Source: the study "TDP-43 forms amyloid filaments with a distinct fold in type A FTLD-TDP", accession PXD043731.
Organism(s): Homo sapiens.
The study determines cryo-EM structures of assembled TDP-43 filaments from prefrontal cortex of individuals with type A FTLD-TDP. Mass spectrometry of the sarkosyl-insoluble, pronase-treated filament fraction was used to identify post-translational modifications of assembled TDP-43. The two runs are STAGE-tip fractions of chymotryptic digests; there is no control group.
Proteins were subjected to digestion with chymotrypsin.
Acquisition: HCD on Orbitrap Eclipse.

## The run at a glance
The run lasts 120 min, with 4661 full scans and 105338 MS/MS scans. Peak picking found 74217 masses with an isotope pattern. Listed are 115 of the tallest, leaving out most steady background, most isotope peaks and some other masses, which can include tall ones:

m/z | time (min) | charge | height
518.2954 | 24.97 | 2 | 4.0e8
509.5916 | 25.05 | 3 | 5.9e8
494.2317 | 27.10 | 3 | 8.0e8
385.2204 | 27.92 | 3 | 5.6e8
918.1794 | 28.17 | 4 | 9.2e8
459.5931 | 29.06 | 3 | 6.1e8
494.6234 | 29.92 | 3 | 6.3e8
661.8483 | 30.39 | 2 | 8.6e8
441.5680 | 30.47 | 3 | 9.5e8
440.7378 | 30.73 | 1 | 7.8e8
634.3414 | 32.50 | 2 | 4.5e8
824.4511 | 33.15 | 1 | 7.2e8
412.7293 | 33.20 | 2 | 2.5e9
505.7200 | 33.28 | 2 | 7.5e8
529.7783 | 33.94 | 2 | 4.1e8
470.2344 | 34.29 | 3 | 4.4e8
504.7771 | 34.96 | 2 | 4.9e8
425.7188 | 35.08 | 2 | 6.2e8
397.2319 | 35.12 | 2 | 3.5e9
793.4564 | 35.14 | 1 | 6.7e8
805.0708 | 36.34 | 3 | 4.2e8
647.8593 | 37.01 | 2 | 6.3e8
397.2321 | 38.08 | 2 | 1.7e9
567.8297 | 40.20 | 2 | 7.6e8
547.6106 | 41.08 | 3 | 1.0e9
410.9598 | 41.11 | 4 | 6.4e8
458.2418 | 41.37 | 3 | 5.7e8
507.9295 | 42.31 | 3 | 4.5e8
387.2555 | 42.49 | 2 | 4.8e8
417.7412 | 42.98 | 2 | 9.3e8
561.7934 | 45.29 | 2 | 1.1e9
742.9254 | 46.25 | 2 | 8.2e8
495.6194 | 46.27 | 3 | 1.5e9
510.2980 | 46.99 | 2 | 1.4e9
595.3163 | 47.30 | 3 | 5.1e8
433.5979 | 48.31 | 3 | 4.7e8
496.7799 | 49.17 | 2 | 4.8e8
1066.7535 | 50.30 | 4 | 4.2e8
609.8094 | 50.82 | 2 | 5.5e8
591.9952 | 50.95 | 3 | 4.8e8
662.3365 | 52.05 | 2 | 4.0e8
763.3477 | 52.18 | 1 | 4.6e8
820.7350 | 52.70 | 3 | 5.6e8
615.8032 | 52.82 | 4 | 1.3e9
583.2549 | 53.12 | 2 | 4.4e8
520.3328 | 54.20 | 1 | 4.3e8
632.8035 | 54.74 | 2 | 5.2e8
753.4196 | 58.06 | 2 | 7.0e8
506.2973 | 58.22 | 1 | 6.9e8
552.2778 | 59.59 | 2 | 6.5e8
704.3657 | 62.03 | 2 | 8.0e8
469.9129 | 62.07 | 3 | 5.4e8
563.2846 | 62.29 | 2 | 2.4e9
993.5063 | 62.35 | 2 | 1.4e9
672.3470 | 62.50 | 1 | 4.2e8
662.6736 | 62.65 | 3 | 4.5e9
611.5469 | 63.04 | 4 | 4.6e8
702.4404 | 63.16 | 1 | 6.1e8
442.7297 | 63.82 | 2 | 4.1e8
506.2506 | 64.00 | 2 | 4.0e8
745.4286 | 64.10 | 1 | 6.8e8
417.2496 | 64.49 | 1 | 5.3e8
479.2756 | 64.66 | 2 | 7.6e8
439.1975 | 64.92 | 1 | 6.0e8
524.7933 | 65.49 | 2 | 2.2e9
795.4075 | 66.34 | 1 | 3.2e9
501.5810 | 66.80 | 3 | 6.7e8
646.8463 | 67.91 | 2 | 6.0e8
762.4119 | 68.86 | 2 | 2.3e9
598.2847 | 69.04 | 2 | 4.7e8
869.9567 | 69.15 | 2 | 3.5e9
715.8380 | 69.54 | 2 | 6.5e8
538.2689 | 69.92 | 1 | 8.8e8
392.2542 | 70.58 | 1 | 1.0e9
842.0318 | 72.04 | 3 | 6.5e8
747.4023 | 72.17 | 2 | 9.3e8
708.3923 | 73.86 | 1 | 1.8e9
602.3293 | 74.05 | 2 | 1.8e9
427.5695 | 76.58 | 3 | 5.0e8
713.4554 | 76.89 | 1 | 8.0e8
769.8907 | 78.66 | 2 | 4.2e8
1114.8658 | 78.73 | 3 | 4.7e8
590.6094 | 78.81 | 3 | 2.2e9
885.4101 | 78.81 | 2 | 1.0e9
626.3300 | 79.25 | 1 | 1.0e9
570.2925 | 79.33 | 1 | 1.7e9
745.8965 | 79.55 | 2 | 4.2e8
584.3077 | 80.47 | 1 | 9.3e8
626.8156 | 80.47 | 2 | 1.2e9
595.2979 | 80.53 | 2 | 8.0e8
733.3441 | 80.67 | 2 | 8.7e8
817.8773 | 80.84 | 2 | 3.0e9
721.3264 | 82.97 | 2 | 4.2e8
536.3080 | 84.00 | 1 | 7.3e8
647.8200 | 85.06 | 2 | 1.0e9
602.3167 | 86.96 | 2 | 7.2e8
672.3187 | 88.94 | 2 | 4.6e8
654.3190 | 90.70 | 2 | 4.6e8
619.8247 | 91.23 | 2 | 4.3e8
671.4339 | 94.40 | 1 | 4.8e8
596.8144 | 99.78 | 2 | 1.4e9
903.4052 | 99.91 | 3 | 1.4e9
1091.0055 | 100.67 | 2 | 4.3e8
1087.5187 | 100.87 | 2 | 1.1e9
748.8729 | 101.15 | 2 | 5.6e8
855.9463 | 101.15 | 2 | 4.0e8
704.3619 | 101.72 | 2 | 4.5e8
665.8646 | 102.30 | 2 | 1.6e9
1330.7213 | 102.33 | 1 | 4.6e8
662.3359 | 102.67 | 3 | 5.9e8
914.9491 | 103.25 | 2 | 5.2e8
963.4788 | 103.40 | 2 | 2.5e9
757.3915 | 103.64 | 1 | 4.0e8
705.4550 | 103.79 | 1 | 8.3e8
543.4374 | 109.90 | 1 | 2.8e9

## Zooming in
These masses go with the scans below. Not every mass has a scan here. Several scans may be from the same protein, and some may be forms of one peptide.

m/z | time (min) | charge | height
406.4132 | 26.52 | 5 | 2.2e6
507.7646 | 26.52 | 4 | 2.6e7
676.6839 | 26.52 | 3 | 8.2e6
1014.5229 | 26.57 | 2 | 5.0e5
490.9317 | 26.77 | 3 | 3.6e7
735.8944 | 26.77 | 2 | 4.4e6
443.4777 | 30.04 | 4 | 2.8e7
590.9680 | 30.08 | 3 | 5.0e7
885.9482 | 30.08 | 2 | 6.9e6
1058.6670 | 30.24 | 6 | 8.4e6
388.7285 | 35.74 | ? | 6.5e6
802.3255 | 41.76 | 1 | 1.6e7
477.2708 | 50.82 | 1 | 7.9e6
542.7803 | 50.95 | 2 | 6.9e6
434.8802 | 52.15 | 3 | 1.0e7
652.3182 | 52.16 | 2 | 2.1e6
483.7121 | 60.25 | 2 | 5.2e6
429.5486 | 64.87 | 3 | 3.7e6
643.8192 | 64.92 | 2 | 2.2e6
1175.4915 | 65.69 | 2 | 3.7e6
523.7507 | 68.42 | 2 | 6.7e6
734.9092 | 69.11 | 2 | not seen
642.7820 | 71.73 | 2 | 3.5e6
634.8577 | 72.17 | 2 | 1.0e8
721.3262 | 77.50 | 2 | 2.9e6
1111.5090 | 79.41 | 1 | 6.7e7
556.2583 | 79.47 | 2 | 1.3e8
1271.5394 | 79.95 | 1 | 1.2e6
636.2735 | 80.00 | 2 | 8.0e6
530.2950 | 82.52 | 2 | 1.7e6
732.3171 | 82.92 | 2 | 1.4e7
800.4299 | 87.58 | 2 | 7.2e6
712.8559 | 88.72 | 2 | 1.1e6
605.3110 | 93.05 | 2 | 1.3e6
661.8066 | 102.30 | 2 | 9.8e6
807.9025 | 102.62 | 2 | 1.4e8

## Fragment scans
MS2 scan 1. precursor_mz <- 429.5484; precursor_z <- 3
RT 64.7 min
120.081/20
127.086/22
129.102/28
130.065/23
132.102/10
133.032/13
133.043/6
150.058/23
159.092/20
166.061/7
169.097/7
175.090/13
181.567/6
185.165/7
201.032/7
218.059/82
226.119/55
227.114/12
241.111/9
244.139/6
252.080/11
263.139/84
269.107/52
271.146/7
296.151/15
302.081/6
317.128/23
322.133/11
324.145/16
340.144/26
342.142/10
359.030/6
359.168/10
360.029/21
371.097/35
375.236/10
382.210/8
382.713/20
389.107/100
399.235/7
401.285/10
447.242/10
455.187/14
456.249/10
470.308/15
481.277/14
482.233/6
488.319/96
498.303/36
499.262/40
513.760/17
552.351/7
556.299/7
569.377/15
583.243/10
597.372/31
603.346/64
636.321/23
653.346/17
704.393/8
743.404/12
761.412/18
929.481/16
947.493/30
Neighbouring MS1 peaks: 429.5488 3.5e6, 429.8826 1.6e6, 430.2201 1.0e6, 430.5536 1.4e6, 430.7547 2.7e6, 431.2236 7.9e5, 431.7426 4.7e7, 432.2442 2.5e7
Assigned peaks:
  132.10 y1 +L
  401.29 y3 +RL
  488.32 y4 +S
  603.35 y5 +D
  704.39 y6 +T
  761.41 y7 +G
  947.49 y8 +W
  340.14 b3 +AMH
  583.24 b5 +WG
  470.31 y4-H2O
  743.40 y7-H2O
  929.48 y8-H2O
  322.13 b3-H2O
  175.09 a2
  359.17 int. DSR
  455.19 int. MHW
  159.09 W immonium
Candidates, best first:
1. AMHWGTDSRLL (0.99)
From: Guanine nucleotide-binding protein G(I)/G(S)/G(T) subunit beta-2 (GNB2, P62879) (or a close relative)

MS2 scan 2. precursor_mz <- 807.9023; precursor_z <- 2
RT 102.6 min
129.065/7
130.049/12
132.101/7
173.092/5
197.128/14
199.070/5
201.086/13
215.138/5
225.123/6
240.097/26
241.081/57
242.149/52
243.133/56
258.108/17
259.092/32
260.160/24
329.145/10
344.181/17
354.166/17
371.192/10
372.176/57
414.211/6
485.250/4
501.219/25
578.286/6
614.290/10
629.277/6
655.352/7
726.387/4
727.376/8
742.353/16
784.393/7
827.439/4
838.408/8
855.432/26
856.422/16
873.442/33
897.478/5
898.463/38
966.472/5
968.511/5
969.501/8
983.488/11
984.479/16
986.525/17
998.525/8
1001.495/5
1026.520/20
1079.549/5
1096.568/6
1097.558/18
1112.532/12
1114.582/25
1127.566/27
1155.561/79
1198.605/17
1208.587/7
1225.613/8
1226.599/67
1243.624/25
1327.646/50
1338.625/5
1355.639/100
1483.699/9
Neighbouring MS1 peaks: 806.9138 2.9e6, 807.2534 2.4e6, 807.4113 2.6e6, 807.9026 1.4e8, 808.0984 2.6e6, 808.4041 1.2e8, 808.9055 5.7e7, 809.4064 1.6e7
Assigned peaks:
  132.10 y1 +L
  260.16 y2 +Q
  873.44 y7
  986.53 y8 +L
  1114.58 y9 +Q
  1243.62 y10 +E
  130.05 b1 +(ac)-S
  259.09 b2 +E
  372.18 b3 +L
  501.22 b4 +E
  629.28 b5 +Q
  742.35 b6 +L
  898.46 b7 +R
  1026.52 b8 +Q
  1155.56 b9 +E
  578.29 b9^2+
  1226.60 b10 +A
  1355.64 b11 +E
  1483.70 b12 +Q
  242.15 y2-H2O
  243.13 y2-NH3
  371.19 y3-H2O
  855.43 y7-H2O
  856.42 y7-NH3
  968.51 y8-H2O
  969.50 y8-NH3
  485.25 y8-NH3^2+
  1096.57 y9-H2O
  1097.56 y9-NH3
  1225.61 y10-H2O
  241.08 b2-H2O
  354.17 b3-H2O
  1208.59 b10-H2O
  1338.63 b11-NH3
  344.18 a3
  998.53 a8
  1127.57 a9
  1198.61 a10
  1327.65 a11
  173.09 int. EA-CO
  201.09 int. EA
  240.10 int. EQ-H2O
  258.11 int. EQ
  329.15 int. QEA
  414.21 int. RQE
Candidates, best first:
1. (ac)-SELEQLRQEAEQL (0.99)
From: Guanine nucleotide-binding protein G(I)/G(S)/G(T) subunit beta-2 (GNB2, P62879) (or a close relative)

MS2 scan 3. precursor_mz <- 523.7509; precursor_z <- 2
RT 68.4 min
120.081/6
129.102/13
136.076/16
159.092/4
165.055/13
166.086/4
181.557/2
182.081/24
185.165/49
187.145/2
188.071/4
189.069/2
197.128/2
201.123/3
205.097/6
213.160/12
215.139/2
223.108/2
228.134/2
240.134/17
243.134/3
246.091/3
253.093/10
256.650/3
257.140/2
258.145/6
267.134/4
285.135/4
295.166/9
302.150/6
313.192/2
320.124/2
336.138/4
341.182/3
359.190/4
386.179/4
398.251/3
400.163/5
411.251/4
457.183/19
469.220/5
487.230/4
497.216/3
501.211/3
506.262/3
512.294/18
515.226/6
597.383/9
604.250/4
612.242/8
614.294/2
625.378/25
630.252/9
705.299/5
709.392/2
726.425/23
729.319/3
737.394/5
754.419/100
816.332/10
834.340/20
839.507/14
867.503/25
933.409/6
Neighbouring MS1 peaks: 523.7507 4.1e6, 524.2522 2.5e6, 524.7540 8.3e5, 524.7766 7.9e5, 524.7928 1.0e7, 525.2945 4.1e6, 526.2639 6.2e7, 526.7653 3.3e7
Assigned peaks:
  205.10 y1 +W
  320.12 y2 +D
  457.18 y3 +H
  604.25 y4 +F
  705.30 y5 +T
  834.34 y6 +E
  933.41 y7 +V
  213.16 b2 +LV
  816.33 y6-H2O
  185.17 a2
  400.16 int. FHD
  501.21 int. TFHD
  515.23 int. ETFH
  120.08 F immonium
  159.09 W immonium
Candidates, best first:
1. LVETFHDW (0.99)
From: Dihydropteridine reductase (QDPR, P09417)

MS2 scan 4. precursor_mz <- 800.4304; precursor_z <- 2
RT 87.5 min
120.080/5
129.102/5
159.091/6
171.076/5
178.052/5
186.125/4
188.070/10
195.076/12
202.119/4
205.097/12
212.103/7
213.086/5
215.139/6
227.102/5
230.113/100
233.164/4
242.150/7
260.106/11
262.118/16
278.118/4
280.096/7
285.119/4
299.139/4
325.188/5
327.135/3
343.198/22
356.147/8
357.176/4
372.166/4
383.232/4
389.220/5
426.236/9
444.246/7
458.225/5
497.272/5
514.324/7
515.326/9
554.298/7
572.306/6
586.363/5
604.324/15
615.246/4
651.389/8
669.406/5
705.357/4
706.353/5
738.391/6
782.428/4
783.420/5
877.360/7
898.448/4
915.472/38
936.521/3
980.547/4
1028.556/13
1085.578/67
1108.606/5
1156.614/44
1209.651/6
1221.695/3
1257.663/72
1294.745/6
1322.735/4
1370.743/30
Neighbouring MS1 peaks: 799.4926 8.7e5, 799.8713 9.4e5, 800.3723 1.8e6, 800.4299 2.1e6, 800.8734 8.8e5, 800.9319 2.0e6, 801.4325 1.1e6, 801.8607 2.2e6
Assigned peaks:
  278.12 y2 +QM
  604.32 y5 +GRI
  915.47 y8 +DPV
  1028.56 y9 +L
  1085.58 y10 +G
  1156.61 y11 +A
  1257.66 y12 +T
  1370.74 y13 +I
  230.11 b2 +TQ
  343.20 b3 +I
  444.25 b4 +T
  572.31 b6 +AG
  1209.65 b12
  1322.74 b13 +I
  260.11 y2-H2O
  783.42 y7-NH3
  898.45 y8-NH3
  212.10 b2-H2O
  213.09 b2-NH3
  325.19 b3-H2O
  426.24 b4-H2O
  497.27 b5-H2O
  554.30 b6-H2O
  202.12 a2
  1294.75 a13
  215.14 int. IT
  242.15 int. QI
  357.18 int. AGLD
  651.39 int. PVGRIQ
Candidates, best first:
1. TQITAGLDPVGRIQM (0.99)
From: Guanine nucleotide-binding protein G(I)/G(S)/G(T) subunit beta-2 (GNB2, P62879)

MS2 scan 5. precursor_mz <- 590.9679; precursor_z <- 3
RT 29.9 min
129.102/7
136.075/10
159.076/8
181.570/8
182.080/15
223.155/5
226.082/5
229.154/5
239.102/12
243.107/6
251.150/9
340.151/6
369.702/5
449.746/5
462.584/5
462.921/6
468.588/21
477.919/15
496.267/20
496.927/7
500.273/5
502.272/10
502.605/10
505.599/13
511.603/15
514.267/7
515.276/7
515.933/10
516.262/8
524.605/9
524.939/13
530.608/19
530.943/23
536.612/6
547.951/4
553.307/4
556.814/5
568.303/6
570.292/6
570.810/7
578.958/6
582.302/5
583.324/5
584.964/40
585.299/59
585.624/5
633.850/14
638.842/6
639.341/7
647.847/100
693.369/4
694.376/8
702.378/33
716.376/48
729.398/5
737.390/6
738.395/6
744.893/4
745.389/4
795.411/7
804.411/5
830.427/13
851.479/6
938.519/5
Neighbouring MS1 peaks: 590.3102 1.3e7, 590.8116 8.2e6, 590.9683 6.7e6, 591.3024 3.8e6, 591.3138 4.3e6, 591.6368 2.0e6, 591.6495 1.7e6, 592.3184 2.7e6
Assigned peaks:
  182.08 y1 +Y
  239.10 y2 +G
  340.15 y3 +T
  547.95 y15^3+
  449.75 b8^2+
  514.27 b9^2+ +E
  570.81 b10^2+ +L
  647.85 b12^2+ +PG
  716.38 b13^2+ +H
  795.41 b15^2+ +TG
  638.84 b12-H2O^2+
  159.08 a2
  584.96 prec-H2O^3+
  136.08 Y immonium
  585.30 prec-H2O^3+ iso1
  639.34 b12-H2O^2+ iso1
Candidates, best first:
1. EGNVRVSRELPGHTGY (0.90)
From: Guanine nucleotide-binding protein G(I)/G(S)/G(T) subunit beta-2 (GNB2, P62879) (or a close relative)

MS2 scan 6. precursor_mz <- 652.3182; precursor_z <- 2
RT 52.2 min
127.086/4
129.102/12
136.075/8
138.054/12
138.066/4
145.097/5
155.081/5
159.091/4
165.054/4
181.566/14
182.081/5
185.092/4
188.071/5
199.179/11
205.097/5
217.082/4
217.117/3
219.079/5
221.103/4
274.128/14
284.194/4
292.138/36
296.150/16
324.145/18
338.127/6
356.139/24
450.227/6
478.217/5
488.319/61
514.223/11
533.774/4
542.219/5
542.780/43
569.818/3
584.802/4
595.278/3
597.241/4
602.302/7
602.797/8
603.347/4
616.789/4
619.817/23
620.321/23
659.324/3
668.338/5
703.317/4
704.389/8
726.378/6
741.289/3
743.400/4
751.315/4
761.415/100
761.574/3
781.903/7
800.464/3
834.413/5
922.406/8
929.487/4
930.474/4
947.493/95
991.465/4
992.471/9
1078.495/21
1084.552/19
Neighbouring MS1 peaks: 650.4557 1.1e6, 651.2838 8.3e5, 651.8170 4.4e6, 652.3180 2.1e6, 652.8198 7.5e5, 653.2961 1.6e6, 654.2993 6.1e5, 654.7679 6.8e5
Assigned peaks:
  488.32 y4
  603.35 y5 +D
  704.39 y6 +T
  761.42 y7 +G
  947.49 y8 +W
  1084.55 y9 +H
  542.78 y9^2+
  219.08 b2 +AM(ox)
  356.14 b3 +H
  542.22 b4 +W
  743.40 y7-H2O
  929.49 y8-H2O
  930.47 y8-NH3
  533.77 y9-H2O^2+
  155.08 b2-CH4SO
  292.14 b3-CH4SO
  338.13 b3-H2O
  478.22 b4-CH4SO
  751.32 b7-CH4SO
  514.22 a4
  619.82 prec-CH4SO^2+
  217.08 int. TD
  296.15 int. HW-CO
  324.15 int. HW
  159.09 W immonium
  620.32 prec-CH4SO^2+ iso1
Candidates, best first:
1. AM(ox)HWGTDSRLL isolated at M+1 (0.99)
From: Guanine nucleotide-binding protein G(I)/G(S)/G(T) subunit beta-2 (GNB2, P62879) (or a close relative)

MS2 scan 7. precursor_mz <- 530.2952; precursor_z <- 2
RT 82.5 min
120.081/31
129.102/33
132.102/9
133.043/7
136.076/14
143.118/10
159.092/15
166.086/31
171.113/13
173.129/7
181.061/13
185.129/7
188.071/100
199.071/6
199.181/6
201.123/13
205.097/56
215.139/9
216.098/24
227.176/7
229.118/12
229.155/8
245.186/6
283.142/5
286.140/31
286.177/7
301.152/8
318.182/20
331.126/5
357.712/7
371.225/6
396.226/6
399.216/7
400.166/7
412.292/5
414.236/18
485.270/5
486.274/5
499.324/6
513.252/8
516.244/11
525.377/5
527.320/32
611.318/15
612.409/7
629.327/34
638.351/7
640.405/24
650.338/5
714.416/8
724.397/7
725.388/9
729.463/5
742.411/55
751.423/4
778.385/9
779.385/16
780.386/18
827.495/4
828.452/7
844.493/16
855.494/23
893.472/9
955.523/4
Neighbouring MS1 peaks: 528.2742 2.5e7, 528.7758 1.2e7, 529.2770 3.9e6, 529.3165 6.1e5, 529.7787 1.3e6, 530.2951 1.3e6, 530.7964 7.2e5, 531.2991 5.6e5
Assigned peaks:
  205.10 y1 +W
  318.18 y2 +I
  729.46 y6
  844.49 y7 +D
  216.10 b2 +SQ
  331.13 b3 +D
  516.24 b5 +GK
  629.33 b6 +L
  742.41 b7 +I
  855.49 b8 +I
  414.24 y7-NH3^2+
  955.52 y8-NH3
  199.07 b2-NH3
  611.32 b6-H2O
  724.40 b7-H2O
  725.39 b7-NH3
  714.42 a7
  827.50 a8
  301.15 int. DGK
  412.29 int. GKLI
  159.09 W immonium
Candidates, best first:
1. SQDGKLIIW (0.99)
From: Guanine nucleotide-binding protein G(I)/G(S)/G(T) subunit beta-2 (GNB2, P62879) (or a close relative)

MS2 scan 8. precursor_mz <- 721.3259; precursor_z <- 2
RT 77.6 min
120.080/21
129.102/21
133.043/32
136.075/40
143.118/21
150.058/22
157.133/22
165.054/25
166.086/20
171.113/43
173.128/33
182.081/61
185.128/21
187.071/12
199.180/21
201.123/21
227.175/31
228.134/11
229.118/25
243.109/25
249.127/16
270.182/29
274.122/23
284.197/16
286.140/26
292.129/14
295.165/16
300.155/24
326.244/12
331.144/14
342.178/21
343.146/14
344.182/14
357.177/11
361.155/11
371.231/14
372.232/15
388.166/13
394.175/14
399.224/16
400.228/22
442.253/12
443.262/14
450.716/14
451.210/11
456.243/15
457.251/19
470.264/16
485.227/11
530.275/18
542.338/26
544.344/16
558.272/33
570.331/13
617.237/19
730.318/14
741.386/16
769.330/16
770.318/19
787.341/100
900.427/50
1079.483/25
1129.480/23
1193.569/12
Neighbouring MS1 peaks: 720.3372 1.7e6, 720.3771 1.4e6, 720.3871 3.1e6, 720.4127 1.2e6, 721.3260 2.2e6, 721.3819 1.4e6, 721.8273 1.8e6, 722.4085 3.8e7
Assigned peaks:
  182.08 y1 +Y
  295.17 y2 +I
  171.11 b2 +VA
  331.14 b3 +C(cam)
  388.17 b4 +G
  558.27 b6 +GL
  787.34 b8 +DN
  900.43 b9 +I
  769.33 b8-H2O
  770.32 b8-NH3
  1129.48 b11-H2O
  143.12 a2
  530.28 a6
  228.13 int. GGL
  286.14 int. GLD
  343.15 int. IC(cam)S-H2O
  361.16 int. IC(cam)S
  456.24 int. LDNI
  133.04 C(cam) immonium
  136.08 Y immonium
Candidates, best first:
1. VAC(cam)GGLDNIC(cam)SIY (0.99)
From: Guanine nucleotide-binding protein G(I)/G(S)/G(T) subunit beta-2 (GNB2, P62879) (or a close relative)

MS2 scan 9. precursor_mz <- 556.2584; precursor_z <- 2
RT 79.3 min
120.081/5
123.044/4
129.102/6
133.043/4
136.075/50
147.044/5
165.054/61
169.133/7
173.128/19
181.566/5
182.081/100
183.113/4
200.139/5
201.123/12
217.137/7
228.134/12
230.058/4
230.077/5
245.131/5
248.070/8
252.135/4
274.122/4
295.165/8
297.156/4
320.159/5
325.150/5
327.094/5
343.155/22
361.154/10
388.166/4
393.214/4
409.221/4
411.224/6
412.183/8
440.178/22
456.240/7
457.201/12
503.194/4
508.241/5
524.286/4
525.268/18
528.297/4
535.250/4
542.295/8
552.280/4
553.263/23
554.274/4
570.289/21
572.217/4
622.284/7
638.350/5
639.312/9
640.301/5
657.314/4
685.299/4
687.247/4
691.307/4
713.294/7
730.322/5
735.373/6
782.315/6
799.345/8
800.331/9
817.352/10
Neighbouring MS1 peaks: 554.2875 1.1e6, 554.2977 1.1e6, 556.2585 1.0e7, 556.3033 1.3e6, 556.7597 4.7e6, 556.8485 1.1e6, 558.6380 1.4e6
Relative to scan 8, this peptide measures about 330.13 Da lighter. The peaks in common include scan 8's y1 and y2. Moved by the same mass: scan 8's b6 to 228.13 (b3 here), b8 to 457.20 (b5 here), b9 to 570.29 (b6 here).
Assigned peaks:
  182.08 y1 +Y
  295.17 y2 +I
  228.13 b3 +GGL
  457.20 b5 +DN
  570.29 b6 +I
  730.32 b7 +C(cam)
  817.35 b8 +S
  325.15 b4-H2O
  440.18 b5-NH3
  552.28 b6-H2O
  553.26 b6-NH3
  713.29 b7-NH3
  799.35 b8-H2O
  800.33 b8-NH3
  200.14 a3
  542.30 a6
  173.13 int. SI-CO
  183.11 int. SI-H2O
  201.12 int. SI
  230.06 int. C(cam)S-H2O
  230.08 int. DN
  248.07 int. C(cam)S
  274.12 int. IC(cam)
  361.15 int. IC(cam)S
  388.17 int. NIC(cam)
  503.19 int. DNIC(cam)
  133.04 C(cam) immonium
  136.08 Y immonium
Candidates, best first:
1. GGLDNIC(cam)SIY (0.99)
From: Guanine nucleotide-binding protein G(I)/G(S)/G(T) subunit beta-2 (GNB2, P62879) (or a close relative)

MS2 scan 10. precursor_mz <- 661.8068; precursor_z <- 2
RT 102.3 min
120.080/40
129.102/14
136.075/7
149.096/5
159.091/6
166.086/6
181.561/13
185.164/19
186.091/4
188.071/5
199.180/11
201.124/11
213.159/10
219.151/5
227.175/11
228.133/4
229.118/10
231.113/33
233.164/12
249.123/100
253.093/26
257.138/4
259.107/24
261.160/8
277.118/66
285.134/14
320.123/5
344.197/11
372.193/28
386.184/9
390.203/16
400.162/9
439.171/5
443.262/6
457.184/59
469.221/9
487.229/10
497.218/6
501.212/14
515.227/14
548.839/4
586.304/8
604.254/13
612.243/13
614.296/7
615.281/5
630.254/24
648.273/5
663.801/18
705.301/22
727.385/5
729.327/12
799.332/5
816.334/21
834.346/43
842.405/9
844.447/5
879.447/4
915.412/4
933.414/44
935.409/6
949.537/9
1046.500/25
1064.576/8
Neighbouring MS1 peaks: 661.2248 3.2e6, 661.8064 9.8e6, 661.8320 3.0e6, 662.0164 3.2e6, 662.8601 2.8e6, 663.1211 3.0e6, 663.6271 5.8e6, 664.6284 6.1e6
Compared with scan 3, the neutral mass is about 276.11 Da heavier. Shared peaks include that scan's y2, y3, y4, y5, y6 and y7.
Assigned peaks:
  320.12 y2 +DW
  457.18 y3 +H
  604.25 y4 +F
  705.30 y5 +T
  834.35 y6 +E
  933.41 y7 +V
  1046.50 y8 +L
  277.12 b2 +EF
  390.20 b3 +L
  439.17 y3-H2O
  816.33 y6-H2O
  915.41 y7-H2O
  259.11 b2-H2O
  372.19 b3-H2O
  249.12 a2
  185.16 int. LV-CO
  201.12 int. VE-CO
  213.16 int. LV
  229.12 int. VE
  233.16 int. FL-CO
  253.09 int. HD
  257.14 int. FH-CO
  261.16 int. FL
  285.13 int. FH
  386.18 int. TFH
  400.16 int. FHD
  501.21 int. TFHD
  515.23 int. ETFH
  120.08 F immonium
  159.09 W immonium
Candidates, best first:
1. EFLVETFHDW (0.99)
From: Dihydropteridine reductase (QDPR, P09417)

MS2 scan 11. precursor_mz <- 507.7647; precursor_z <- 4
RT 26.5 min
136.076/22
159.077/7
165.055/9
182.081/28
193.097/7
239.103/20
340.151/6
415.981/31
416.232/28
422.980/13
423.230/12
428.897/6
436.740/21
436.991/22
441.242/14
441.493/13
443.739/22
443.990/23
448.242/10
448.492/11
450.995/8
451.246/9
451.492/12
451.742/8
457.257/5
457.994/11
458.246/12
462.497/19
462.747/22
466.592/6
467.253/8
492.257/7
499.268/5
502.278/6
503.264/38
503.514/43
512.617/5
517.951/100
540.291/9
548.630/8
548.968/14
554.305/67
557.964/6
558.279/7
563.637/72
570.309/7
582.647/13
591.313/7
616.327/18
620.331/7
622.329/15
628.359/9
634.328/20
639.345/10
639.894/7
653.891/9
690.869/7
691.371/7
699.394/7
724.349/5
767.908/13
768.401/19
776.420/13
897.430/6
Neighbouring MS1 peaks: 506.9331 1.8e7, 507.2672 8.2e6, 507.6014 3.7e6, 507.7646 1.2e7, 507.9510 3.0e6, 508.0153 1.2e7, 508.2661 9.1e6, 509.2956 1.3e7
Against scan 5, the neutral mass is about 257.15 Da heavier. Recurring here: that scan's y1, y2 and y3. Shifted by that mass, divided by the ion's charge: that scan's b12^2+ to 776.42 (b14^2+ here).
Assigned peaks:
  182.08 y1 +Y
  239.10 y2 +G
  340.15 y3 +T
  428.90 b11^3+
  466.59 b12^3+ +L
  776.42 b14^2+ +PG
  517.95 b14^3+
  563.64 b15^3+ +H
  616.33 b17^3+ +TG
  448.24 b8-NH3^2+
  634.33 b11-NH3^2+
  690.87 b12-NH3^2+
  767.91 b14-NH3^2+
  503.26 prec-H2O^4+
  503.51 prec-NH3^4+
  159.08 int. TG
  136.08 Y immonium
  691.37 b12-NH3^2+ iso1
Candidates, best first:
1. TREGNVRVSRELPGHTGY (0.90)
From: Guanine nucleotide-binding protein G(I)/G(S)/G(T) subunit beta-2 (GNB2, P62879) (or a close relative)

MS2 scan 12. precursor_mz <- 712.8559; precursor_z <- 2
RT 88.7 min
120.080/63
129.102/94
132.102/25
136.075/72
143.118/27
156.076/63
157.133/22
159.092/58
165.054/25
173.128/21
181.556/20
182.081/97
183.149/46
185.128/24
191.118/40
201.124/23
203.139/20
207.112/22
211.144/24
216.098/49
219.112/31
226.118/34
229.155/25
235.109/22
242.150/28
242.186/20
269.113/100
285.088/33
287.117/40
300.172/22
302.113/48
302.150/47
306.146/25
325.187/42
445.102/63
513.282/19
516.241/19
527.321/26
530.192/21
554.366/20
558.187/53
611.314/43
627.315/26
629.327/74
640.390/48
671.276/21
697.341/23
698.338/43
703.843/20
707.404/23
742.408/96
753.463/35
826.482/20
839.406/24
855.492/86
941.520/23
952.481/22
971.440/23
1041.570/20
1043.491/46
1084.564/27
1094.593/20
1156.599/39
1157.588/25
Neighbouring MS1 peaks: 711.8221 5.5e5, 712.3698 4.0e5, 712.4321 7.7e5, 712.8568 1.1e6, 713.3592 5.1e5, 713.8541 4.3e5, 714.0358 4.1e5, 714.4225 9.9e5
Against scan 7, the neutral mass is about 365.12 Da heavier. Shared peaks include that scan's b2, b5, b6, b7 and b8. Moved by the same mass: that scan's y6 to 1094.59 (y9 here).
Assigned peaks:
  182.08 y1 +Y
  269.11 y2 +S
  1094.59 y9
  216.10 b2 +SQ
  516.24 b5 +DGK
  629.33 b6 +L
  742.41 b7 +I
  855.49 b8 +I
  1041.57 b9 +W
  1156.60 b10 +D
  611.31 b6-H2O
  136.08 Y immonium
  159.09 W immonium
Candidates, best first:
1. SQDGKLIIWDSY (0.99)
From: Guanine nucleotide-binding protein G(I)/G(S)/G(T) subunit beta-2 (GNB2, P62879) (or a close relative)

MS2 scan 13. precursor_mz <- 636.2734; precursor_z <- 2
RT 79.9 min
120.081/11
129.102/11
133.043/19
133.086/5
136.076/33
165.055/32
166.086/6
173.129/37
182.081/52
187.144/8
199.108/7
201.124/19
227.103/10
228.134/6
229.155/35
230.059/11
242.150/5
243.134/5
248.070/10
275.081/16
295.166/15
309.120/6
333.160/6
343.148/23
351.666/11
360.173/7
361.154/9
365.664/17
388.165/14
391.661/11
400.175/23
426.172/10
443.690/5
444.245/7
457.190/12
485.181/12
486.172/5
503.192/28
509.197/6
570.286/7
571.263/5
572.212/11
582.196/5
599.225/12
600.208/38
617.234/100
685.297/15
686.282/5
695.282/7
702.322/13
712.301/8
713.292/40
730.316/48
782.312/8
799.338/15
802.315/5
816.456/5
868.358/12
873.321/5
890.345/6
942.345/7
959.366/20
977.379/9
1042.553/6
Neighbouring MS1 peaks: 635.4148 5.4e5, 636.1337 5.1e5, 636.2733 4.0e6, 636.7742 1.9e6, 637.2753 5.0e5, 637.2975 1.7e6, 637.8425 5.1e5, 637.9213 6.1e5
Compared with scan 9, the neutral mass is about 160.03 Da heavier. Shared peaks include that scan's y1 and y2. Shifted by that mass: scan 9's b3 to 388.17 (b4 here), b5 to 617.23 (b6 here), b6 to 730.32 (b7 here), b7 to 890.35 (b8 here), b8 to 977.38 (b9 here).
Assigned peaks:
  182.08 y1 +Y
  295.17 y2 +I
  275.08 b3 +C(cam)GG
  388.17 b4 +L
  503.19 b5 +D
  617.23 b6 +N
  730.32 b7 +I
  890.35 b8 +C(cam)
  977.38 b9 +S
  485.18 b5-H2O
  599.23 b6-H2O
  600.21 b6-NH3
  713.29 b7-NH3
  873.32 b8-NH3
  959.37 b9-H2O
  133.04 a1
  360.17 a4
  702.32 a7
  173.13 int. SI-CO
  201.12 int. SI
  228.13 int. NI
  230.06 int. C(cam)S-H2O
  248.07 int. C(cam)S
  361.15 int. IC(cam)S
  136.08 Y immonium
Candidates, best first:
1. C(cam)GGLDNIC(cam)SIY (0.99)
From: Guanine nucleotide-binding protein G(I)/G(S)/G(T) subunit beta-2 (GNB2, P62879) (or a close relative)

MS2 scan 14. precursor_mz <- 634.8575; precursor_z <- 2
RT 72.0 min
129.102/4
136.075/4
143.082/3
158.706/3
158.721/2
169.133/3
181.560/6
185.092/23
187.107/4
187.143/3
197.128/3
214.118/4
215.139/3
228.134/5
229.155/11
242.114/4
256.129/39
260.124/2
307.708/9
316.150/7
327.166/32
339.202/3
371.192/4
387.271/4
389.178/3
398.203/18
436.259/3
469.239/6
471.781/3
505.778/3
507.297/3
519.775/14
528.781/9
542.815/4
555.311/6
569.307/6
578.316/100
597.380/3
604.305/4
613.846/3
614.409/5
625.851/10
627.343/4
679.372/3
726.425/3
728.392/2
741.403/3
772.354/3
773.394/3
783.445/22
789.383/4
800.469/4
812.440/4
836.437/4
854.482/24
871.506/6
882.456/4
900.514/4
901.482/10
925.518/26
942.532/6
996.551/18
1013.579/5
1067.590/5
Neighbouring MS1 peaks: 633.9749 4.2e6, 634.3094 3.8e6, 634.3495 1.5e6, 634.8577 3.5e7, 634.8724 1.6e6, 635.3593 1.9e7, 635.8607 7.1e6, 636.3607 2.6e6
Assigned peaks:
  387.27 y3 +RVL
  614.41 y5 +AR
  800.47 y7 +GE
  871.51 y8 +A
  436.26 y8^2+
  471.78 y9^2+ +A
  1013.58 y10 +A
  507.30 y10^2+
  542.82 y11^2+ +A
  185.09 b2 +(ac)-AA
  256.13 b3 +A
  327.17 b4 +A
  398.20 b5 +A
  469.24 b6 +A
  519.78 b11^2+
  569.31 b12^2+ +V
  597.38 y5-NH3
  726.43 y6-NH3
  783.45 y7-NH3
  854.48 y8-NH3
  925.52 y9-NH3
  996.55 y10-NH3
  1067.59 y11-NH3
  228.13 a3
  625.85 prec-H2O^2+
  143.08 int. AA
  214.12 int. AAA
Candidates, best first:
1. (ac)-AAAAAAGEARRVL (0.99)
From: Dihydropteridine reductase (QDPR, P09417)

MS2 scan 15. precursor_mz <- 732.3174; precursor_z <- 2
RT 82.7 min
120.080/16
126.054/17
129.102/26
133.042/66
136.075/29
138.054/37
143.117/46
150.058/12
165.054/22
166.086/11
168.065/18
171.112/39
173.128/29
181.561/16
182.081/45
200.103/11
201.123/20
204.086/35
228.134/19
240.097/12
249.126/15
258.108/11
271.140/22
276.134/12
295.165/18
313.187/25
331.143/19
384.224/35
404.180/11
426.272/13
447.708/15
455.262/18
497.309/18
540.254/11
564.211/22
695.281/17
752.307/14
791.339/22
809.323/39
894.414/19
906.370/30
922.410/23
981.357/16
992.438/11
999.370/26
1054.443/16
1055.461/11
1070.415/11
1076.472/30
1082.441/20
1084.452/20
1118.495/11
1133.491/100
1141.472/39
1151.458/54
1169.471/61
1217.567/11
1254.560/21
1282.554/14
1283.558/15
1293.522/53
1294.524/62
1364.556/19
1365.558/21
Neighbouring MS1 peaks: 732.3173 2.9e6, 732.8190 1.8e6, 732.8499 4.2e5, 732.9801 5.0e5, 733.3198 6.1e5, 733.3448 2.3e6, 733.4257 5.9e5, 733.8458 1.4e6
Compared with scan 8, the neutral mass is about 21.98 Da heavier. Recurring here: that scan's b2, b3, y1 and y2. Shifted by that mass: scan 8's b8 to 809.32, b9 to 922.41.
Assigned peaks:
  182.08 y1 +Y
  295.17 y2 +I
  906.37 y7
  1076.47 y9 +GL
  1133.49 y10 +G
  1293.52 y11 +C(cam)
  1364.56 y12 +A
  171.11 b2 +VA
  331.14 b3 +C(cam)
  695.28 b7
  809.32 b8 +N
  922.41 b9 +I
  1082.44 b10 +C(cam)
  1169.47 b11 +S
  1282.55 b12 +I
  540.25 b6-H2O
  1151.46 b11-H2O
  143.12 a2
  894.41 a9
  1054.44 a10
  1141.47 a11
  1254.56 a12
  173.13 int. SI-CO
  201.12 int. SI
  228.13 int. NI
  133.04 C(cam) immonium
  136.08 Y immonium
  1283.56 b12 iso1
  1294.52 y11 iso1
  1365.56 y12 iso1
Candidates, best first:
1. VAC(cam)GGLDNIC(cam)SIY and a sodium ion in place of a proton (+21.982 Da), position not fixed by the fragments (0.90)
From: Guanine nucleotide-binding protein G(I)/G(S)/G(T) subunit beta-2 (GNB2, P62879) (or a close relative)

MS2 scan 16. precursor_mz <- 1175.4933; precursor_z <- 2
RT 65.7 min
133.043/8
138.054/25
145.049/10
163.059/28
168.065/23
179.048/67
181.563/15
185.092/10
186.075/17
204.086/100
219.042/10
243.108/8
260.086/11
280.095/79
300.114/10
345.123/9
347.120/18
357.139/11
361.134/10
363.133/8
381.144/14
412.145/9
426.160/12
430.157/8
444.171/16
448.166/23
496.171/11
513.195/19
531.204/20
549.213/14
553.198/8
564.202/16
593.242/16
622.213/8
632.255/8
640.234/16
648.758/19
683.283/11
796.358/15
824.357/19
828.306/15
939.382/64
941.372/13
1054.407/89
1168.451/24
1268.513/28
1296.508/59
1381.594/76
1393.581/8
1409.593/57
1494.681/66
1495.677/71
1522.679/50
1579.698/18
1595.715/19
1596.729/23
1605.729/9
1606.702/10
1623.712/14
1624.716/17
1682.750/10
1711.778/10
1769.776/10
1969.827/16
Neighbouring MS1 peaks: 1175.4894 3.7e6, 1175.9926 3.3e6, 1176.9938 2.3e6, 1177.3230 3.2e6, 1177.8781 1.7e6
Assigned peaks:
  179.05 y1 +C(cam)
  280.10 y2 +T
  381.14 y3 +T
  496.17 y4 +D
  553.20 y5 +G
  828.31 y8 +TSS
  564.20 b4
  824.36 b6 +FL
  939.38 b7 +D
  1054.41 b8 +D
  1168.45 b9 +N
  1296.51 b10 +Q
  648.76 b10^2+
  1409.59 b11 +I
  1522.68 b12 +I
  1623.71 b13 +T
  1969.83 b17
  363.13 y3-H2O
  622.21 y6-H2O
  1393.58 y13-H2O
  1606.70 b13-NH3
  796.36 a6
  1268.51 a10
  1381.59 a11
  1494.68 a12
  243.11 int. NQ
  260.09 int. SGD
  347.12 int. SSGD
  361.13 int. SGDT
  133.04 C(cam) immonium
  1495.68 a12 iso1
  1624.72 b13 iso1
Candidates, best first:
1. SC(cam)C(cam)RFLDDNQIITSSGDTTC(cam) (0.99)
From: Guanine nucleotide-binding protein G(I)/G(S)/G(T) subunit beta-2 (GNB2, P62879)

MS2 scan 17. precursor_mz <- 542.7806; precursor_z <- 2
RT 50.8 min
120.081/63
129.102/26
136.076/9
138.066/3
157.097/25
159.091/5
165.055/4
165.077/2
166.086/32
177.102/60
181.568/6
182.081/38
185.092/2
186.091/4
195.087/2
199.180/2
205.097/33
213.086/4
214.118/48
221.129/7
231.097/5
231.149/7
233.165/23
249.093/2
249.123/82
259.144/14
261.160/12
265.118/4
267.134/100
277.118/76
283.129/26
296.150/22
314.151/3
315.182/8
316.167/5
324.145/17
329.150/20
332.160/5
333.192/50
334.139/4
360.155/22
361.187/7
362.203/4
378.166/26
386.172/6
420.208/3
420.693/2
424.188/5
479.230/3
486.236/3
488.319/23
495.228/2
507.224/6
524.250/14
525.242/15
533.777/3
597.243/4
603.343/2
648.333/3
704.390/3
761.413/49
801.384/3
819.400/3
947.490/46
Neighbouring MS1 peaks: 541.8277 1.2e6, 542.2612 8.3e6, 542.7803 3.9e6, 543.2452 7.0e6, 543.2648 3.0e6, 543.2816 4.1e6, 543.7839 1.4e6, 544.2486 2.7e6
Compared with scan 1, this peptide measures about 202.08 Da lighter. The peaks in common include scan 1's y4, y5, y6, y7 and y8.
Assigned peaks:
  488.32 y4
  603.34 y5 +D
  704.39 y6 +T
  761.41 y7 +G
  947.49 y8 +W
  324.15 b2 +HW
  597.24 b5 +GTD
  420.69 b7^2+ +SR
  296.15 a2
  533.78 prec-H2O^2+
  159.09 W immonium
Candidates, best first:
1. HWGTDSRLL (0.99)
From: Guanine nucleotide-binding protein G(I)/G(S)/G(T) subunit beta-2 (GNB2, P62879) (or a close relative)

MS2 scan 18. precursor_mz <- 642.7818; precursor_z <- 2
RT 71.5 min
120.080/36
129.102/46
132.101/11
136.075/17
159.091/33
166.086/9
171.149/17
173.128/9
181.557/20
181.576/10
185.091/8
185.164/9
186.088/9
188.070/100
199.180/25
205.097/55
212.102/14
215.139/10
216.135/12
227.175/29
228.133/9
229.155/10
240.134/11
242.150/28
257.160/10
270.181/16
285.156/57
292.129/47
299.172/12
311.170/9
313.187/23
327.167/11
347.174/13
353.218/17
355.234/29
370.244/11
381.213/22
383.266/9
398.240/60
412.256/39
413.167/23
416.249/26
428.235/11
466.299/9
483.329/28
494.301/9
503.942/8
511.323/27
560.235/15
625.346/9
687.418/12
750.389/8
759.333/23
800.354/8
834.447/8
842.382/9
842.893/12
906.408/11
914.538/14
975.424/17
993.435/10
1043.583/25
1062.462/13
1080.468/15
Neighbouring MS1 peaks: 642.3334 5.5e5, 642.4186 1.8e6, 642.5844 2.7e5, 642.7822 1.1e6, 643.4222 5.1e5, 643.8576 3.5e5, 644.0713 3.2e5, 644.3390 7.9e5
Assigned peaks:
  205.10 y1 +W
  292.13 y2 +S
  216.14 b2 +KS
  347.17 b3 +M
  759.33 b7
  906.41 b8 +F
  993.44 b9 +S
  1080.47 b10 +S
  975.42 b9-H2O
  1062.46 b10-H2O
  413.17 int. PEAD
  560.24 int. PEADF
  120.08 F immonium
  159.09 W immonium
Candidates, best first:
1. KSMPEADFSSW (0.99)
From: Dihydropteridine reductase (QDPR, P09417)

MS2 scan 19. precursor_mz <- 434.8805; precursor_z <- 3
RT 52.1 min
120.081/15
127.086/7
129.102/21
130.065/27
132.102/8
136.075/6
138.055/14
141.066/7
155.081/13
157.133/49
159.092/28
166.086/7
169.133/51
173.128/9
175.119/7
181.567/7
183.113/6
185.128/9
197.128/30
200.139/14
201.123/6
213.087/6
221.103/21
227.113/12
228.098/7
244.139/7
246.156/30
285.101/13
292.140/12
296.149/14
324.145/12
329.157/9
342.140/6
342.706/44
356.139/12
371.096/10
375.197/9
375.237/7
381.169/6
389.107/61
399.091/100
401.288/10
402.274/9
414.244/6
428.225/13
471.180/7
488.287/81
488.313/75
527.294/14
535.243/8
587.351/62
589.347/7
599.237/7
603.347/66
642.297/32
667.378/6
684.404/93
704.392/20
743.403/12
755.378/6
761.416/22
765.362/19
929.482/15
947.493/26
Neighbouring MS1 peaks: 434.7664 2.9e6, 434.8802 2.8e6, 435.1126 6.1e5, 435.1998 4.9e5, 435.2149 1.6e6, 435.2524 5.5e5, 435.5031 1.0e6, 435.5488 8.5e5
Relative to scan 1, the neutral mass is about 16.00 Da heavier. Recurring here: scan 1's y1, y3, y4, y5, y6, y7 and y8. Moved by the same mass: scan 1's b3 to 356.14, b5 to 599.24.
Assigned peaks:
  132.10 y1 +L
  401.29 y3 +RL
  488.31 y4 +S
  603.35 y5 +D
  704.39 y6 +T
  761.42 y7 +G
  947.49 y8 +W
  356.14 b3 +AM(ox)H
  599.24 b5 +WG
  743.40 y7-H2O
  929.48 y8-H2O
  155.08 b2-CH4SO
  292.14 b3-CH4SO
  535.24 b5-CH4SO
  381.17 int. HWG
  471.18 int. M(ox)HW
  159.09 W immonium
Candidates, best first:
1. AM(ox)HWGTDSRLL (0.98)
From: Guanine nucleotide-binding protein G(I)/G(S)/G(T) subunit beta-2 (GNB2, P62879) (or a close relative)

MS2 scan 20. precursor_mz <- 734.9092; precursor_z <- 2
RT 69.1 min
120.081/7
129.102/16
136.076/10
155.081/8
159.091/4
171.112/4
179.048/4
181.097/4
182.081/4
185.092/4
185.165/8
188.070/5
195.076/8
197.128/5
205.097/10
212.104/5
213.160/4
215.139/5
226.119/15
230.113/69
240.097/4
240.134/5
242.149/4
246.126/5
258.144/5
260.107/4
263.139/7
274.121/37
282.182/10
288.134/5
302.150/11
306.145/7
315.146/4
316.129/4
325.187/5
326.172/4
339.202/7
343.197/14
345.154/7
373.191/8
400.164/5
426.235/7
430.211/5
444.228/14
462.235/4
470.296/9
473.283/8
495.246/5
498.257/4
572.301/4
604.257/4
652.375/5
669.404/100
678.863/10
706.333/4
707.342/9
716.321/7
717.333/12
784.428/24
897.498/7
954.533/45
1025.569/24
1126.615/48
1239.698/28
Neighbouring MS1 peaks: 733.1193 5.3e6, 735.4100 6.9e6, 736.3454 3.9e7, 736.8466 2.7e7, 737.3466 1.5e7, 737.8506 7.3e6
Against scan 4, the neutral mass is about 131.04 Da lighter. Shared peaks include scan 4's b2, b3 and b6. Shifted by that mass: scan 4's y5 to 473.28 (y4 here), y8 to 784.43 (y7 here), y10 to 954.53 (y9 here), y11 to 1025.57 (y10 here), y12 to 1126.62 (y11 here).
Assigned peaks:
  473.28 y4
  669.40 y6 +PV
  784.43 y7 +D
  954.53 y9 +GL
  1025.57 y10 +A
  1126.62 y11 +T
  1239.70 y12 +I
  230.11 b2 +TQ
  343.20 b3 +I
  572.30 b6 +TAG
  242.15 y2-H2O
  652.38 y6-NH3
  212.10 b2-H2O
  325.19 b3-H2O
  326.17 b3-NH3
  426.24 b4-H2O
  498.26 b5-NH3
  171.11 int. GL
  197.13 int. PV
  215.14 int. IT
Candidates, best first:
1. TQITAGLDPVGRIQ (0.99)
From: Guanine nucleotide-binding protein G(I)/G(S)/G(T) subunit beta-2 (GNB2, P62879)

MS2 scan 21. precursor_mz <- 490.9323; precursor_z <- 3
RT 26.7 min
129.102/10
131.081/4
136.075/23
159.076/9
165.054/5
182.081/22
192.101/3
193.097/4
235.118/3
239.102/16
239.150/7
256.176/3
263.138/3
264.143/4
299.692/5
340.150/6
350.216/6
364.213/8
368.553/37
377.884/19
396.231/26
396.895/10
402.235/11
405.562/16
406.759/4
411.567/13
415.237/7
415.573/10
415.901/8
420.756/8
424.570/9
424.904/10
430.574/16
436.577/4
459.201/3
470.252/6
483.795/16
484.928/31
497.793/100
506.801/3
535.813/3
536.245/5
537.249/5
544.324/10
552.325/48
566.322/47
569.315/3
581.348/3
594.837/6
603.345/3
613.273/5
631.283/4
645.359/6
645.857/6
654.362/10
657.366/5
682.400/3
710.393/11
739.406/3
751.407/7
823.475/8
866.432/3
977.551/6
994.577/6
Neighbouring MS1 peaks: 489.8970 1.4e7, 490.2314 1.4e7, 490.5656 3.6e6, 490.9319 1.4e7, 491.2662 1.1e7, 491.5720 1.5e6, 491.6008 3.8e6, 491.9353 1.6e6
Relative to scan 5, this peptide measures about 300.11 Da lighter. The peaks in common include that scan's y1, y2 and y3. Moved by the same mass, divided by the ion's charge: scan 5's b8^2+ to 299.69 (b5^2+ here), b9^2+ to 364.21 (b6^2+ here), b10^2+ to 420.76 (b7^2+ here), b12^2+ to 497.79 (b9^2+ here), b13^2+ to 566.32 (b10^2+ here).
Assigned peaks:
  182.08 y1 +Y
  239.10 y2 +G
  340.15 y3 +T
  631.28 y6 +PGH
  256.18 b2 +VR
  299.69 b5^2+ +VSR
  364.21 b6^2+ +E
  420.76 b7^2+ +L
  994.58 b9 +PG
  497.79 b9^2+
  566.32 b10^2+ +H
  645.36 b12^2+ +TG
  459.20 y4-H2O
  613.27 y6-H2O
  239.15 b2-NH3
  581.35 b5-NH3
  710.39 b6-NH3
  823.48 b7-NH3
  977.55 b9-NH3
  484.93 prec-H2O^3+
  131.08 int. TG-CO
  159.08 int. TG
  136.08 Y immonium
  645.86 b12^2+ iso1
Candidates, best first:
1. VRVSRELPGHTGY (0.99)
From: Guanine nucleotide-binding protein G(I)/G(S)/G(T) subunit beta-2 (GNB2, P62879) (or a close relative)

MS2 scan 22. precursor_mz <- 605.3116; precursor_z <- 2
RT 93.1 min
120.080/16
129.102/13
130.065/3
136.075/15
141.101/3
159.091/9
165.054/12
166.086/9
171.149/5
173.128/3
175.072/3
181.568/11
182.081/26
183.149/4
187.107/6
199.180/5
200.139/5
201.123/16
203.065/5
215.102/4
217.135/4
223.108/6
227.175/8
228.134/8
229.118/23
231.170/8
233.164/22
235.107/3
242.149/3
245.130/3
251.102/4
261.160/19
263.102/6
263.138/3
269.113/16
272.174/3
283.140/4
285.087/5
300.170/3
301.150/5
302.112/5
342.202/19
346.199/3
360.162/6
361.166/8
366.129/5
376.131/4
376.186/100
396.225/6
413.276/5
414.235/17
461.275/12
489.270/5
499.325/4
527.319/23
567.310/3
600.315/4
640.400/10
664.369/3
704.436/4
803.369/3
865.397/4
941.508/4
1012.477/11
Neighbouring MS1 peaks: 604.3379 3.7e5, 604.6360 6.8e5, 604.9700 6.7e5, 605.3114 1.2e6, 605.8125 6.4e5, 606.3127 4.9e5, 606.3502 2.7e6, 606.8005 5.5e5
Against scan 12, the neutral mass is about 215.09 Da lighter. Recurring here: scan 12's y1 and y2. Shifted by that mass: scan 12's b5 to 301.15 (b3 here), b6 to 414.24 (b4 here), b7 to 527.32 (b5 here), b8 to 640.40 (b6 here), b10 to 941.51 (b8 here).
Assigned peaks:
  182.08 y1 +Y
  269.11 y2 +S
  301.15 b3 +DGK
  414.24 b4 +L
  527.32 b5 +I
  640.40 b6 +I
  941.51 b8 +WD
  251.10 y2-H2O
  366.13 y3-H2O
  283.14 b3-H2O
  396.23 b4-H2O
  499.33 a5
  136.08 Y immonium
  159.09 W immonium
Candidates, best first:
1. DGKLIIWDSY (0.99)
From: Guanine nucleotide-binding protein G(I)/G(S)/G(T) subunit beta-2 (GNB2, P62879) (or a close relative)

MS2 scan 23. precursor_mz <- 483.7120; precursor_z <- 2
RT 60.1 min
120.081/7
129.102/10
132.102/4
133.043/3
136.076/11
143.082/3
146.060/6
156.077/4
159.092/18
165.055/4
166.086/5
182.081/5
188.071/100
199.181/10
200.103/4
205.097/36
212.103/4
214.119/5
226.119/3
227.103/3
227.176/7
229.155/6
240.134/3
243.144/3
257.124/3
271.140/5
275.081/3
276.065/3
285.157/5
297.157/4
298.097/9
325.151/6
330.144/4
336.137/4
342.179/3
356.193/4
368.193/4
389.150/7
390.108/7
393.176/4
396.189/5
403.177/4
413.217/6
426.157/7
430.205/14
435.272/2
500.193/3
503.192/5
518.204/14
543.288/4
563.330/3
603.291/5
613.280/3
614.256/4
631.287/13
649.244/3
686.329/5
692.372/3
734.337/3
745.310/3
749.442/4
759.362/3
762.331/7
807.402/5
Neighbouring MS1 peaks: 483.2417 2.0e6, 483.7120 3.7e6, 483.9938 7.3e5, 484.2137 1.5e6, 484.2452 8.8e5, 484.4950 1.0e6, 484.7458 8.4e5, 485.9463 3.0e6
Assigned peaks:
  205.10 y1 +W
  336.14 y2 +M
  243.14 b2 +KN
  403.18 b3 +C(cam)
  518.20 b4 +D
  631.29 b5 +L
  762.33 b6 +M
  226.12 b2-NH3
  500.19 b4-H2O
  613.28 b5-H2O
  614.26 b5-NH3
  745.31 b6-NH3
  603.29 a5
  734.34 a6
  389.15 int. C(cam)DL
  390.11 int. NC(cam)D
  503.19 int. NC(cam)DL
  133.04 C(cam) immonium
  159.09 W immonium
Candidates, best first:
1. KNC(cam)DLMW (0.99)
From: Dihydropteridine reductase (QDPR, P09417)

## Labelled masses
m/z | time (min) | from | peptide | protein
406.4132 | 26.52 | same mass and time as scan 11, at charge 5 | TREGNVRVSRELPGHTGY | GNB2 (or a close relative)
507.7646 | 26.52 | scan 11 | TREGNVRVSRELPGHTGY | GNB2 (or a close relative)
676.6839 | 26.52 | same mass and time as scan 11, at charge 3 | TREGNVRVSRELPGHTGY | GNB2 (or a close relative)
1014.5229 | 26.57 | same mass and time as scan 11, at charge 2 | TREGNVRVSRELPGHTGY | GNB2 (or a close relative)
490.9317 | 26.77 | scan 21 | VRVSRELPGHTGY | GNB2 (or a close relative)
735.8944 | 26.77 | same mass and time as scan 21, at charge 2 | VRVSRELPGHTGY | GNB2 (or a close relative)
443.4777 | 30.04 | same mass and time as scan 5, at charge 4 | EGNVRVSRELPGHTGY | GNB2 (or a close relative)
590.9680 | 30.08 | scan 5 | EGNVRVSRELPGHTGY | GNB2 (or a close relative)
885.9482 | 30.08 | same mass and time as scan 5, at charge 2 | EGNVRVSRELPGHTGY | GNB2 (or a close relative)
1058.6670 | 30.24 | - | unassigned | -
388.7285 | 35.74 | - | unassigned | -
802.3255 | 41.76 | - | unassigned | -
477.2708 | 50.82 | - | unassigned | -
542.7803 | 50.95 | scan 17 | HWGTDSRLL | GNB2 (or a close relative)
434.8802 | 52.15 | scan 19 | AM(ox)HWGTDSRLL | GNB2 (or a close relative)
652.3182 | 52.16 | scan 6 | AM(ox)HWGTDSRLL isolated at M+1 | GNB2 (or a close relative)
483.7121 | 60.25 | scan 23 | KNC(cam)DLMW | QDPR
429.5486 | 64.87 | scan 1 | AMHWGTDSRLL | GNB2 (or a close relative)
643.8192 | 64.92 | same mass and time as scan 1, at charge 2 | AMHWGTDSRLL | GNB2 (or a close relative)
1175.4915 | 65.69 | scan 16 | SC(cam)C(cam)RFLDDNQIITSSGDTTC(cam) | GNB2
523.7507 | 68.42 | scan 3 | LVETFHDW | QDPR
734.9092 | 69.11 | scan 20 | TQITAGLDPVGRIQ | GNB2
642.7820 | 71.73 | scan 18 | KSMPEADFSSW | QDPR
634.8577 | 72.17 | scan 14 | (ac)-AAAAAAGEARRVL | QDPR
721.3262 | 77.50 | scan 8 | VAC(cam)GGLDNIC(cam)SIY | GNB2 (or a close relative)
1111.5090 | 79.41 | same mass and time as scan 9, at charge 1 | GGLDNIC(cam)SIY | GNB2 (or a close relative)
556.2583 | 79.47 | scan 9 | GGLDNIC(cam)SIY | GNB2 (or a close relative)
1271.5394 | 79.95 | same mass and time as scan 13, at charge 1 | C(cam)GGLDNIC(cam)SIY | GNB2 (or a close relative)
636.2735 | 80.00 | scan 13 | C(cam)GGLDNIC(cam)SIY | GNB2 (or a close relative)
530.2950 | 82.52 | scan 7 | SQDGKLIIW | GNB2 (or a close relative)
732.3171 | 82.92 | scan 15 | VAC(cam)GGLDNIC(cam)SIY plus a sodium ion in place of a proton (+21.982 Da), site not determined | GNB2 (or a close relative)
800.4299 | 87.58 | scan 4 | TQITAGLDPVGRIQM | GNB2
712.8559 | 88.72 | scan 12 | SQDGKLIIWDSY | GNB2 (or a close relative)
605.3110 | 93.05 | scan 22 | DGKLIIWDSY | GNB2 (or a close relative)
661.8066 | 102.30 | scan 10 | EFLVETFHDW | QDPR
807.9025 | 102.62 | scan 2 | (ac)-SELEQLRQEAEQL | GNB2 (or a close relative)

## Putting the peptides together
- Scans 1, 2, 4, 5, 6, 7, 8, 9, 11, 12, 13, 15, 16, 17, 19, 20, 21 and 22: 15 peptides of Guanine nucleotide-binding protein G(I)/G(S)/G(T) subunit beta-2 (GNB2, P62879). These scans cover residues 2-14, 31-45, 60-70, 74-85, 112-124, 128-145 and 147-166 of its 340 residues. 12 of the peptides could also come from a close relative.
- Scans 3, 10, 14, 18 and 23: 5 peptides of Dihydropteridine reductase (QDPR, P09417). These scans cover residues 2-14, 102-108, 192-202 and 206-215 of its 244 residues.